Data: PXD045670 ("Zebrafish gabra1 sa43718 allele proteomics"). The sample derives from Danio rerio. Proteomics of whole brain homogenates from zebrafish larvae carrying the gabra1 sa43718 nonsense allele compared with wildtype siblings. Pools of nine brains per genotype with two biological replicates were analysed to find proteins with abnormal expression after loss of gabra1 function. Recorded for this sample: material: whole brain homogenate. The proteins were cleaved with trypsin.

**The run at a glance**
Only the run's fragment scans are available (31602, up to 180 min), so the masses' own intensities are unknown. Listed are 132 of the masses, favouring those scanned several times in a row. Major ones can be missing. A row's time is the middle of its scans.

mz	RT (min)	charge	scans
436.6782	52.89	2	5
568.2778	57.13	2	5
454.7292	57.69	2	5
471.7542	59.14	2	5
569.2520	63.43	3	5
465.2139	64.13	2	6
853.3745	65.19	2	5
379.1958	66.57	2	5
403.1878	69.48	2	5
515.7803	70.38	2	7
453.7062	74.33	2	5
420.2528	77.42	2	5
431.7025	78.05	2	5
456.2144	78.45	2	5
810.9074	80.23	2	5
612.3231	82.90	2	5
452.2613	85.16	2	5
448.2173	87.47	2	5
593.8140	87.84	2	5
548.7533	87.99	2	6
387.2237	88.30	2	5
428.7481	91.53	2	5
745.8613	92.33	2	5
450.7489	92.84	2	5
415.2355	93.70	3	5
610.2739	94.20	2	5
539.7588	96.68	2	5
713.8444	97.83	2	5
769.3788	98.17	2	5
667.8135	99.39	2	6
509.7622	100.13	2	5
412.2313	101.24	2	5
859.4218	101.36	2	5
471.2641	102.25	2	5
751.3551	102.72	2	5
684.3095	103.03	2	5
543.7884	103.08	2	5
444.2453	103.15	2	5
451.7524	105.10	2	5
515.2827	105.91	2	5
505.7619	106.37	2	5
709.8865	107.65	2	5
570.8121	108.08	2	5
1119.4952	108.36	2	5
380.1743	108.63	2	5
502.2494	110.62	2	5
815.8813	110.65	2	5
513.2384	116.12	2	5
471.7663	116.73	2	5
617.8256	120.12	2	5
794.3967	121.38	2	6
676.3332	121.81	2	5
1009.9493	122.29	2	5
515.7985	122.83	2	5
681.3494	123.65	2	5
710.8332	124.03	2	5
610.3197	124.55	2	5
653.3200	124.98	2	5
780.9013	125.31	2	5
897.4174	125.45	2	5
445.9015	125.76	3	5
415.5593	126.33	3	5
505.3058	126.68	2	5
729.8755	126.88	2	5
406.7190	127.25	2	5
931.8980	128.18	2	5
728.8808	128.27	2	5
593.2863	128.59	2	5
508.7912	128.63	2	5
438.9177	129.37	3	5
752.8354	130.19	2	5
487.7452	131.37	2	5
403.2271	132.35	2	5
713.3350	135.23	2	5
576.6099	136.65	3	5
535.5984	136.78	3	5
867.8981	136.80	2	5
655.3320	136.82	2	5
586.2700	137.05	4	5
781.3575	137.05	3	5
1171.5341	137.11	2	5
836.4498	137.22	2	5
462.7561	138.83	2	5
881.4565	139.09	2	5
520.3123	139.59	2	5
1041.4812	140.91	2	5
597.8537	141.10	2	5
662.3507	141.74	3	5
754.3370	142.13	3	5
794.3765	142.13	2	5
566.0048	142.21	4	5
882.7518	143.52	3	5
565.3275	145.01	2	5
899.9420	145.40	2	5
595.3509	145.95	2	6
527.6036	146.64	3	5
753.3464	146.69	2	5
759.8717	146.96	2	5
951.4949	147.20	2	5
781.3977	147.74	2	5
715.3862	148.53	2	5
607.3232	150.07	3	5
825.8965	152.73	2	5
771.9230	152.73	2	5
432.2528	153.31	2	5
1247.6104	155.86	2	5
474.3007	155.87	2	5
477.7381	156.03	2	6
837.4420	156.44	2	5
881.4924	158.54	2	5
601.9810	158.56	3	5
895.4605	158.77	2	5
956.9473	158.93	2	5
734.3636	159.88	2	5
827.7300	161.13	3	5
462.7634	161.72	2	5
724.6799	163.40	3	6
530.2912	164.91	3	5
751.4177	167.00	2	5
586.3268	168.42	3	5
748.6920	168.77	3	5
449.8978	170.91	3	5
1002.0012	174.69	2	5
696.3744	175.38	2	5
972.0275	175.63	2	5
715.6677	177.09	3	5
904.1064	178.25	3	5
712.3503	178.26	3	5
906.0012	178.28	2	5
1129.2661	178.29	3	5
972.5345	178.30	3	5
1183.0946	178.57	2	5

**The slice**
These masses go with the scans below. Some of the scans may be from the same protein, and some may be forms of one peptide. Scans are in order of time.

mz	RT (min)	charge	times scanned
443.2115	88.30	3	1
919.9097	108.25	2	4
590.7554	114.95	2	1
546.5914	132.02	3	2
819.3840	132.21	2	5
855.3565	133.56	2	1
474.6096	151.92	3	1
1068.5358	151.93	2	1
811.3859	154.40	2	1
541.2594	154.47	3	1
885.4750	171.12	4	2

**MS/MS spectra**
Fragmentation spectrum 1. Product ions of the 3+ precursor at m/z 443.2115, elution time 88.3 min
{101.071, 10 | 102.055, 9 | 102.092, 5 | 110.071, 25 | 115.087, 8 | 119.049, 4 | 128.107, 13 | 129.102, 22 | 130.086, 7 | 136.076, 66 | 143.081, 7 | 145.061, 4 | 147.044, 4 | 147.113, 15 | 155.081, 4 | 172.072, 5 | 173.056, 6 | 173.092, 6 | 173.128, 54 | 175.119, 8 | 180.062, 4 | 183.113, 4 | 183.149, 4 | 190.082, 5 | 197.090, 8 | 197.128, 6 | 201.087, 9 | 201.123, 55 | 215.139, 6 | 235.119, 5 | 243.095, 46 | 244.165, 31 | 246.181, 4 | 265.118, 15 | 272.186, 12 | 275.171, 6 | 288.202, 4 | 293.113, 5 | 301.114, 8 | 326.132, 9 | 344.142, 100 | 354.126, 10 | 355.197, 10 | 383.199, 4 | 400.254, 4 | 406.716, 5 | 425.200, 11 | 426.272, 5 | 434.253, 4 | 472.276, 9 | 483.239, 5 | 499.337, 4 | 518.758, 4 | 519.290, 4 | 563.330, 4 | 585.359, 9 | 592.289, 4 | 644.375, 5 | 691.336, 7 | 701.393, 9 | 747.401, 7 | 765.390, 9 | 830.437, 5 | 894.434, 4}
Peptide: YDTSGIGDSREK (90%)
Protein: Syntaxin-binding protein 1 (stxbp1a, A0A0R4IQM9)
Marked peaks: y1 147.11; y4 519.29; y6 691.34; y1-H2O 129.10; y1-NH3 130.09; immonium E 102.06; immonium Y 136.08

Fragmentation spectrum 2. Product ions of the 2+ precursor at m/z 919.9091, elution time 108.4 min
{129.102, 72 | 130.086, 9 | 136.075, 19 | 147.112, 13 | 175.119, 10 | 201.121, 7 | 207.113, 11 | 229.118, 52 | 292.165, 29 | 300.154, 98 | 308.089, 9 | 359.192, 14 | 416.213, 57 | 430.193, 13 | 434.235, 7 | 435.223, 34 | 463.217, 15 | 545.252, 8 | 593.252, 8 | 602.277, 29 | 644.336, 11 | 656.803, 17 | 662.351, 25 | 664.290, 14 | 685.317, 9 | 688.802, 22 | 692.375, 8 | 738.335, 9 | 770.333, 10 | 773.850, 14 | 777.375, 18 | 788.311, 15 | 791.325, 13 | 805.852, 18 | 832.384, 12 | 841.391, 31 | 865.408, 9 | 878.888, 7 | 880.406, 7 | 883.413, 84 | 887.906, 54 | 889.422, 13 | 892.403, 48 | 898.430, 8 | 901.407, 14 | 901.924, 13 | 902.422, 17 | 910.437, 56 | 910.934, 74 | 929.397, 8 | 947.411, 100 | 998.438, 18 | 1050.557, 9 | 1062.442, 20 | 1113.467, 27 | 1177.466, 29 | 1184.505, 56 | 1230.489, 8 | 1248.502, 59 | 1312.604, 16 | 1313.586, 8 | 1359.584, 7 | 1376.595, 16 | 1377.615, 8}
Peptide: LDAYKADDPTM(ox)GEGPDK (99%)
Protein: Syntaxin-binding protein 1 (stxbp1a, A0A0R4IQM9)
Marked peaks: y1 147.11; y3 359.19; y4 416.21; y5 545.25; y6 602.28; y9 947.41; y10 1062.44; y11 1177.47; y12 1248.50; y13 1376.60; y13^2+ 688.80; y14^2+ 770.33; y15^2+ 805.85; b2 229.12; b3 300.15; b4 463.22; b6 662.35; b7 777.38; b8 892.40; y1-H2O 129.10; y1-NH3 130.09; y7-CH4SO 685.32; y9-CH4SO 883.41; y9-H2O 929.40; y10-CH4SO 998.44; y11-CH4SO 1113.47; y12-CH4SO 1184.51; y12-H2O 1230.49; y13-CH4SO 1312.60; y13-CH4SO^2+ 656.80; y14-CH4SO^2+ 738.34; y15-CH4SO^2+ 773.85; b6-H2O 644.34; a2 201.12; a4 435.22; precursor-CH4SO^2+ 887.91; int(YK) 292.17; int(KADD) 430.19; int(AYKA) 434.24; immonium Y 136.08

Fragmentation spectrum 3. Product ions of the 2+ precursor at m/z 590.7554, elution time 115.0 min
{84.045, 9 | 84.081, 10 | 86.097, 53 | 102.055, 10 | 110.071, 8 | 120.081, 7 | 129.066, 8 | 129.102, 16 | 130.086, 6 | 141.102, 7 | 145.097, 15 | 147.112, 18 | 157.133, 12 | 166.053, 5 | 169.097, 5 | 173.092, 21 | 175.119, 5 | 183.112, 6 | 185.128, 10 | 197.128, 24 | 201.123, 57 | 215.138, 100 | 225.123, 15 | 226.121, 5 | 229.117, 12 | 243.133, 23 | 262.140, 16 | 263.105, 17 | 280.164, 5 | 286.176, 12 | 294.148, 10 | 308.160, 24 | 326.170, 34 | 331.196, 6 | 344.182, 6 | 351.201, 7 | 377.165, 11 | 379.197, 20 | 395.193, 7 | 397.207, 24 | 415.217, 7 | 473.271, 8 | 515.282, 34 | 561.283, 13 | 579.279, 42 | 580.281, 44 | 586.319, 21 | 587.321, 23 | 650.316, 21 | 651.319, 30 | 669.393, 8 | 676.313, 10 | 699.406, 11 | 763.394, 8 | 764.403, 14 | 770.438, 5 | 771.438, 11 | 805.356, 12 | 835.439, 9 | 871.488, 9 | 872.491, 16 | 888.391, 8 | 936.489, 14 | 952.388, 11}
Peptide: DIM(ox)EDAIDDK (99%)
Protein: Syntaxin-binding protein 1 (stxbp1a, A0A0R4IQM9)
Marked peaks: y1 147.11; y2 262.14; y3 377.17; y5 561.28; y6 676.31; y7 805.36; y8 952.39; b2 229.12; y1-H2O 129.10; y1-NH3 130.09; y8-CH4SO 888.39; a2 201.12; immonium E-H2O 84.05; immonium K-NH3 84.08; immonium L/I 86.10; immonium E 102.06
Further peaks fit a co-eluting peptide: EITALAPSTM(ox)K, 2+, precursor 589.31. Ions: b2 243.13; y2 294.15; b3 344.18; y3 395.19; b4 415.22; y5 579.28; y6 650.32; y7 763.39

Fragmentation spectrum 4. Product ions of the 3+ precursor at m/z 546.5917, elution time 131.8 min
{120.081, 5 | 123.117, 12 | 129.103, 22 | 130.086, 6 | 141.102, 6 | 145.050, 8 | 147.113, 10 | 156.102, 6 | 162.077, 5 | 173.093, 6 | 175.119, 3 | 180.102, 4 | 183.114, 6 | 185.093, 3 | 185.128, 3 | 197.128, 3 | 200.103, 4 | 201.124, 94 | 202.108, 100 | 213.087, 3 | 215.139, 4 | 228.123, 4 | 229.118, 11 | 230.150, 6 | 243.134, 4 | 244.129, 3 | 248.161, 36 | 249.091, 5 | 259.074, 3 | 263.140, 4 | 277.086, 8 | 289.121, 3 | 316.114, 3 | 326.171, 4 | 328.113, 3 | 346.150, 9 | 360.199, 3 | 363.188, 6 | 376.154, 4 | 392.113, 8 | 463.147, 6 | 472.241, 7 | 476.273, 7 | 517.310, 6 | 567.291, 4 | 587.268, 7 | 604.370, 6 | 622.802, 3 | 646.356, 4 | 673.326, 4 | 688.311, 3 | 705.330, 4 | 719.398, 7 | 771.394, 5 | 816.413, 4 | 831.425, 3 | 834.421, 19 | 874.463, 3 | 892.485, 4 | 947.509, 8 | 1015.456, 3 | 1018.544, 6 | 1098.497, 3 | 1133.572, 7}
Compared with scan 3, this peptide measures about 457.26 Da heavier. The peaks in common include scan 3's b2 and y1. Moved by the same mass: scan 3's y2 to 719.40 (y6 here), y3 to 834.42 (y7 here), y5 to 1018.54 (y9 here), y6 to 1133.57 (y10 here).
Peptide: DIM(ox)EDAIDDKLDTK (99%)
Protein: Syntaxin-binding protein 1 (stxbp1a, A0A0R4IQM9)
Marked peaks: y1 147.11; y2 248.16; y3 363.19; y4 476.27; y5 604.37; y6 719.40; y6^2+ 360.20; y7 834.42; y8 947.51; y9 1018.54; y10 1133.57; y10^2+ 567.29; y12^2+ 705.33; b2 229.12; b3 376.15; y1-H2O 129.10; y1-NH3 130.09; y2-H2O 230.15; y3-H2O^2+ 173.09; y7-H2O 816.41; y11-H2O^2+ 622.80; y12-CH4SO^2+ 673.33; b10-CH4SO 1098.50; a2 201.12; int(AI) 185.13; int(DK) 244.13; int(M(ox)E-CO) 249.09; int(M(ox)E-H2O) 259.07; int(M(ox)E) 277.09; int(EDA) 316.11; int(M(ox)ED) 392.11; int(M(ox)EDA) 463.15; int(IDDK) 472.24

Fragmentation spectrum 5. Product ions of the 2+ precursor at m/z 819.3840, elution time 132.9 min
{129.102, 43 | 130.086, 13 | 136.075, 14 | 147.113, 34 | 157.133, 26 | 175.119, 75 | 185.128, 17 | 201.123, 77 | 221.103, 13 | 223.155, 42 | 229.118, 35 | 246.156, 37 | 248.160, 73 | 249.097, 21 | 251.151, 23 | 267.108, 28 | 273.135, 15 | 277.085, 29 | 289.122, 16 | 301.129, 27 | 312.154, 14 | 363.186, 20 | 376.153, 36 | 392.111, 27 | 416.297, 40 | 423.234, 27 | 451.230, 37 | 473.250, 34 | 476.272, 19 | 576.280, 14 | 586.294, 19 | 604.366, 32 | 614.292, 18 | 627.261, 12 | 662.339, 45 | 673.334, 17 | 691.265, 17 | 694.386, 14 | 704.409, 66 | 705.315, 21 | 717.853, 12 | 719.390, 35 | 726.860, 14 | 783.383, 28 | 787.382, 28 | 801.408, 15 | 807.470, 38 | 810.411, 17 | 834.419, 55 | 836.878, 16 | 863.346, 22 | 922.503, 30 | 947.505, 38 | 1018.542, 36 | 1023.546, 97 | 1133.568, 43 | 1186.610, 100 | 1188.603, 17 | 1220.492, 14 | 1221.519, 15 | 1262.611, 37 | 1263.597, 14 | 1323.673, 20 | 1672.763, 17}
Same neutral mass as scan 4, in a different charge state. Recurring here: that scan's y3, y4, y5, y6, y7, y8, y9 and y10.
Peptide: DIM(ox)EDAIDDKLDTK (99%)
Protein: Syntaxin-binding protein 1 (stxbp1a, A0A0R4IQM9)
Marked peaks: y1 147.11; y2 248.16; y3 363.19; y4 476.27; y5 604.37; y6 719.39; y7 834.42; y8 947.51; y9 1018.54; y10 1133.57; y11 1262.61; b2 229.12; b3 376.15; b6 691.27; y1-H2O 129.10; y1-NH3 130.09; b3-CH4SO 312.15; b6-CH4SO 627.26; a2 201.12; precursor-CH4SO^2+ 787.38; int(M(ox)ED) 392.11
Further peaks fit a co-eluting peptide: ALEHYTDLYDIKR, 2+, precursor 818.92. Ions: y1 175.12; b2 185.13; y3 416.30; b4 451.23; b5 614.29; y5 694.39; y6 807.47; y7 922.50; y8 1023.55; y9 1186.61; y10 1323.67

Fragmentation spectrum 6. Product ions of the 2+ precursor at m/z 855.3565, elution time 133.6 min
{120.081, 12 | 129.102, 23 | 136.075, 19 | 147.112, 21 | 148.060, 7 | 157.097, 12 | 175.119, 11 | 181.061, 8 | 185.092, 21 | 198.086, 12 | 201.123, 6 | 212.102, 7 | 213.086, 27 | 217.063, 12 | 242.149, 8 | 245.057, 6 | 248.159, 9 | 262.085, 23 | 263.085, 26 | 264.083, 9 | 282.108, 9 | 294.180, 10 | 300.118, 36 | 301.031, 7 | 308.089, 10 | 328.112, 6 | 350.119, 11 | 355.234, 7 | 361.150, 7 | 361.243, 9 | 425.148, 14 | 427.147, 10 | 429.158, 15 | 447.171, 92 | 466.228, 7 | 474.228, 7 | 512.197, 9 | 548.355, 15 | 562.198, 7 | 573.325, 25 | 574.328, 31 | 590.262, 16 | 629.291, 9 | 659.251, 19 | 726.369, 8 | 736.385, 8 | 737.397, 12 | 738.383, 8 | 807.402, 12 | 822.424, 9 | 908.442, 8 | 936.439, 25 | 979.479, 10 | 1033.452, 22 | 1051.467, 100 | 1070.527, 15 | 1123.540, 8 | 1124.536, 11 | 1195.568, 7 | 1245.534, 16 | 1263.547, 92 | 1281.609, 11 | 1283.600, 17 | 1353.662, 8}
Peptide: ESTRVSFEDPDPSDE (90%)
Protein: Syntaxin-binding protein 1 (stxbp1a, A0A0R4IQM9)
Marked peaks: y1 148.06; y2 263.09; y3 350.12; y4 447.17; y5 562.20; y6 659.25; b4 474.23; b7 807.40; b8 936.44; b9 1051.47; b11 1263.55; y4-H2O 429.16; b3-H2O 300.12; b9-H2O 1033.45; b11-H2O 1245.53; a8 908.44; int(PS-CO) 157.10; int(PS) 185.09; int(DP) 213.09; int(DPD) 328.11; int(PDPSD) 512.20; immonium F 120.08

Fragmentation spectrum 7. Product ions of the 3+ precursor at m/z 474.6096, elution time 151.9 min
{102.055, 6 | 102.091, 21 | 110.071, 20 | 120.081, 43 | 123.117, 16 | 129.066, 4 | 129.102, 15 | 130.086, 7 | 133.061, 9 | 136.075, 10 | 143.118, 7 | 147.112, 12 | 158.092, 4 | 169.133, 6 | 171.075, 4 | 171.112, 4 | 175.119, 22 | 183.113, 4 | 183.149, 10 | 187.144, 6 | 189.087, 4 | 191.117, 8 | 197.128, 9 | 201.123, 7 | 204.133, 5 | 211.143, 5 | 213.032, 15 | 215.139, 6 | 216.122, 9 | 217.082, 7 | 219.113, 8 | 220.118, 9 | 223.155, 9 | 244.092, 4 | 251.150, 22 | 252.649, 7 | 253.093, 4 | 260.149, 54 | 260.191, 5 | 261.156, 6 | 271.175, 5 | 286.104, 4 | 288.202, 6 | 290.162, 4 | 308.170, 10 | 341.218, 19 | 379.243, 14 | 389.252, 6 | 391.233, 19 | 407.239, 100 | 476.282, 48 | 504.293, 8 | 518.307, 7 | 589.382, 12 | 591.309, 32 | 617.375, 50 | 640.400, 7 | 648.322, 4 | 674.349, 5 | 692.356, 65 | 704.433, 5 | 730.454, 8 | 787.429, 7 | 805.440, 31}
Peptide: HLGVPIITDSTLR (99%)
Protein: Syntaxin-binding protein 1 (stxbp1a, A0A0R4IQM9)
Marked peaks: y1 175.12; y2 288.20; y3 389.25; y4 476.28; y5 591.31; y6 692.36; y7 805.44; b2 251.15; b3 308.17; b4 407.24; b5 504.29; b5^2+ 252.65; b6 617.38; b7 730.45; y1-NH3 158.09; y2-NH3 271.18; y6-H2O 674.35; y7-H2O 787.43; b3-H2O 290.16; a2 223.16; a4 379.24; a6 589.38; int(LG-CO) 143.12; int(VP-CO) 169.13; int(ST-H2O) 171.08; int(LG) 171.11; int(PI-CO) 183.15; int(IT-CO) 187.14; int(ST) 189.09; int(VP) 197.13; int(PI) 211.14; int(IT) 215.14; int(TD) 217.08; immonium H 110.07

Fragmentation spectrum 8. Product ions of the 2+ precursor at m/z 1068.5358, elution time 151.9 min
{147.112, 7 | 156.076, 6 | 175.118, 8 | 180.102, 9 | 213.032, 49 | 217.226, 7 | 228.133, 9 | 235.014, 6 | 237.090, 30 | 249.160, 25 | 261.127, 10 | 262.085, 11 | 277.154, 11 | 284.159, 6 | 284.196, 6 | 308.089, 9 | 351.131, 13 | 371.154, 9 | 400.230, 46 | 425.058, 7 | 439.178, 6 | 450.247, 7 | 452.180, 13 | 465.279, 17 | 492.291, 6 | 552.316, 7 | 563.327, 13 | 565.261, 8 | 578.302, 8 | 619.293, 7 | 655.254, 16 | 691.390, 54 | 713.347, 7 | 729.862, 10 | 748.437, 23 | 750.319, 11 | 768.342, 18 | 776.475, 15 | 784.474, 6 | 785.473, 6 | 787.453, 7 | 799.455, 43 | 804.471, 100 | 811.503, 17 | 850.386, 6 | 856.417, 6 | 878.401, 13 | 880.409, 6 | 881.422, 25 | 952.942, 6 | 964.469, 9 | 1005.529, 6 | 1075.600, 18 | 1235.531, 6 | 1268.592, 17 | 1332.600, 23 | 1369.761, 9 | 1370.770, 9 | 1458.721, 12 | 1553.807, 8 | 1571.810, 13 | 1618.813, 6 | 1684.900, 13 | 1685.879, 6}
Peptide: LIQHAQIPPEDSEIITNM(ox)A (99%)
Protein: Syntaxin-binding protein 1 (stxbp1a, A0A0R4IQM9)
Marked peaks: y2 237.09; y3 351.13; y4 452.18; y5 565.26; y11 1235.53; y12 1332.60; b4 492.29; b5 563.33; b6 691.39; b7 804.47; b13 1458.72; b13^2+ 729.86; b14 1571.81; b15 1684.90; y12-CH4SO 1268.59; b7-NH3 787.45; b14-H2O 1553.81; a7 776.48; int(PPED) 439.18; int(IQHA) 450.25; int(PPEDSE) 655.25

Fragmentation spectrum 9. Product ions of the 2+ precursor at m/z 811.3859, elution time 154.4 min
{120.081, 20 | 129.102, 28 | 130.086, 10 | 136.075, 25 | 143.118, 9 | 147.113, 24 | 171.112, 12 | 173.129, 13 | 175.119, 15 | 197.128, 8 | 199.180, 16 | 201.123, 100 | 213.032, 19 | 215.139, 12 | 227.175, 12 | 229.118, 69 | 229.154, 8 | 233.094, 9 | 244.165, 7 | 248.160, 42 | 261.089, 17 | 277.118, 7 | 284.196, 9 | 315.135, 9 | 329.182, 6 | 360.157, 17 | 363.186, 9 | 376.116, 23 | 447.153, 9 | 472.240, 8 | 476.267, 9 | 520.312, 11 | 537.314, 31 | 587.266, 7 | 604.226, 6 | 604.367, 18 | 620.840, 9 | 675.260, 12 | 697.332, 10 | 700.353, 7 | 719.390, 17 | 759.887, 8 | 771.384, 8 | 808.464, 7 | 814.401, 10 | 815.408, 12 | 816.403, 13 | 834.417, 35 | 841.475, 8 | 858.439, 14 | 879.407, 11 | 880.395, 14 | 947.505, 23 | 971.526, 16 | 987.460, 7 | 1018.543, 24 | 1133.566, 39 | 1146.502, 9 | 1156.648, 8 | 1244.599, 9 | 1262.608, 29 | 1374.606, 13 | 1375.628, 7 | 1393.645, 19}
Against scan 4, the neutral mass is about 16.00 Da lighter. Recurring here: scan 4's y3, y4, y5, y6, y7, y8, y9 and y10. Moved by the same mass, divided by the ion's charge: that scan's b3 to 360.16, y12^2+ to 697.33.
Peptide: DIMEDAIDDKLDTK (99%)
Protein: Syntaxin-binding protein 1 (stxbp1a, A0A0R4IQM9)
Marked peaks: y1 147.11; y2 248.16; y3 363.19; y4 476.27; y5 604.37; y6 719.39; y7 834.42; y8 947.51; y9 1018.54; y10 1133.57; y11 1262.61; y12 1393.65; y12^2+ 697.33; b2 229.12; b3 360.16; b5 604.23; b6 675.26; b10 1146.50; b12 1374.61; y1-H2O 129.10; y1-NH3 130.09; y7-H2O 816.40; y11-H2O 1244.60; y12-H2O 1375.63; a2 201.12; int(ME-CO) 233.09; int(ME) 261.09; int(MED) 376.12; int(MEDA) 447.15; int(IDDK) 472.24

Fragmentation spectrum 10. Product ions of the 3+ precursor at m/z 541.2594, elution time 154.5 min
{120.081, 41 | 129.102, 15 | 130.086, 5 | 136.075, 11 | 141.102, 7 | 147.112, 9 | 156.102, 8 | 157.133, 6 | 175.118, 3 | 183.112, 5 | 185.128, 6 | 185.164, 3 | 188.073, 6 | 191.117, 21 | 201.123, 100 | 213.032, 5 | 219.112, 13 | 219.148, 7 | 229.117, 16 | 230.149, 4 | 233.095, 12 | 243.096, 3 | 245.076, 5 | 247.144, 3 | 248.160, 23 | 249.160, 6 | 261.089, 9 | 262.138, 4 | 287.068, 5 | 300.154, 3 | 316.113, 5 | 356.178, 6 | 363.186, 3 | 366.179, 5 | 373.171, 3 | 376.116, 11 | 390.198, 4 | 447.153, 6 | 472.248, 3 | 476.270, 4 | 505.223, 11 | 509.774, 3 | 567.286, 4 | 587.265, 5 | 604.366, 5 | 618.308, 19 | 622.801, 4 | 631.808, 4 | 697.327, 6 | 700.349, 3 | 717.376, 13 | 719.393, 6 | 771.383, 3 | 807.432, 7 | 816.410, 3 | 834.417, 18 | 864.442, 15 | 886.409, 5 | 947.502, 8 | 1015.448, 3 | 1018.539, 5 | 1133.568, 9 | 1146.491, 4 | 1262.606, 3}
Same neutral mass as scan 9, at another charge and at about the same time. Recurring here: that scan's y5, y6, y7, y8, y9, y10, y11 and y12^2+.
Peptide: DIMEDAIDDKLDTK (99%)
Protein: Syntaxin-binding protein 1 (stxbp1a, A0A0R4IQM9)
Marked peaks: y1 147.11; y2 248.16; y3 363.19; y4 476.27; y5 604.37; y6 719.39; y7 834.42; y8 947.50; y9 1018.54; y9^2+ 509.77; y10 1133.57; y10^2+ 567.29; y11 1262.61; y11^2+ 631.81; y12^2+ 697.33; b2 229.12; b10 1146.49; y1-H2O 129.10; y1-NH3 130.09; y2-H2O 230.15; y7-H2O 816.41; y11-H2O^2+ 622.80; a2 201.12; int(AI-CO) 157.13; int(AI) 185.13; int(ME-CO) 233.10; int(ED) 245.08; int(ME) 261.09; int(DAI) 300.15; int(EDA) 316.11; int(MED) 376.12; int(MEDA) 447.15

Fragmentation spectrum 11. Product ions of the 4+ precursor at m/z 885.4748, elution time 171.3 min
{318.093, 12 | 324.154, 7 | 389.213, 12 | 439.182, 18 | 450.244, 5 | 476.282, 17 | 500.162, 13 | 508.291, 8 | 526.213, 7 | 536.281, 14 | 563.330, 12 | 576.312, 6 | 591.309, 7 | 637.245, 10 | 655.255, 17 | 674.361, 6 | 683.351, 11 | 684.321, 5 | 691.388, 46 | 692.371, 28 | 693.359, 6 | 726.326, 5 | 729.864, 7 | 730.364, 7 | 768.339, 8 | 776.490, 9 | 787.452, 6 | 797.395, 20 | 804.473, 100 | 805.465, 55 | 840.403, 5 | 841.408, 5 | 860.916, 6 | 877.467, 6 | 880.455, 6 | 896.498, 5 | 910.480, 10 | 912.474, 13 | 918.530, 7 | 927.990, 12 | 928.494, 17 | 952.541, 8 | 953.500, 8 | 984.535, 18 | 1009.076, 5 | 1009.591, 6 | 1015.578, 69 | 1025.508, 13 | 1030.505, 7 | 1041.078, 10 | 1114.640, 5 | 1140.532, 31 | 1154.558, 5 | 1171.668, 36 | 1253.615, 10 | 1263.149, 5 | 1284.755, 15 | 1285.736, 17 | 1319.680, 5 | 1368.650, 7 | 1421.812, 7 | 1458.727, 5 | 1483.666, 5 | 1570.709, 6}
Relative to scan 8, the neutral mass is about 1402.81 Da heavier. The peaks in common include scan 8's b5, b6, b7, b13 and b13^2+.
Peptide: LIQHAQIPPEDSEIITNM(ox)AHLGVPIITDSTLR (99%)
Protein: Syntaxin-binding protein 1 (stxbp1a, A0A0R4IQM9)
Marked peaks: y4 476.28; y5 591.31; y8 918.53; y9 1015.58; y9^2+ 508.29; y10 1114.64; y11 1171.67; y12 1284.76; y13 1421.81; y16^2+ 877.47; y17^2+ 927.99; y18^2+ 984.54; y19^2+ 1041.08; y24^2+ 1319.68; y25^3+ 912.47; b5 563.33; b6 691.39; b7 804.47; b13 1458.73; b13^2+ 729.86; y19-CH4SO^2+ 1009.08; b6-NH3 674.36; b7-NH3 787.45; int(PPE) 324.15; int(PPED) 439.18; int(IQHA) 450.24; int(PPEDS) 526.21; int(PPEDSE) 655.26; b13^2+ iso1 730.36; y17^2+ iso1 928.49

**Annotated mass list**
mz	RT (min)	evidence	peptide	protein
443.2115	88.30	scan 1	YDTSGIGDSREK	stxbp1a
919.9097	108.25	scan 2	LDAYKADDPTM(ox)GEGPDK	stxbp1a
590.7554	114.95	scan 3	DIM(ox)EDAIDDK	stxbp1a
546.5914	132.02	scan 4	DIM(ox)EDAIDDKLDTK	stxbp1a
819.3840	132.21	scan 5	DIM(ox)EDAIDDKLDTK	stxbp1a
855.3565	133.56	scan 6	ESTRVSFEDPDPSDE	stxbp1a
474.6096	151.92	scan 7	HLGVPIITDSTLR	stxbp1a
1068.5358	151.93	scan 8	LIQHAQIPPEDSEIITNM(ox)A	stxbp1a
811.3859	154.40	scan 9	DIMEDAIDDKLDTK	stxbp1a
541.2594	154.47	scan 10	DIMEDAIDDKLDTK	stxbp1a
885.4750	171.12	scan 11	LIQHAQIPPEDSEIITNM(ox)AHLGVPIITDSTLR	stxbp1a

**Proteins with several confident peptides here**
- Scans 1, 2, 3, 4, 5, 6, 7, 8, 9, 10 and 11: 8 peptides of Syntaxin-binding protein 1 (stxbp1a, A0A0R4IQM9). These scans cover residues 209-225, 266-277, 426-457, 484-497 and 589-603 of its 603 residues.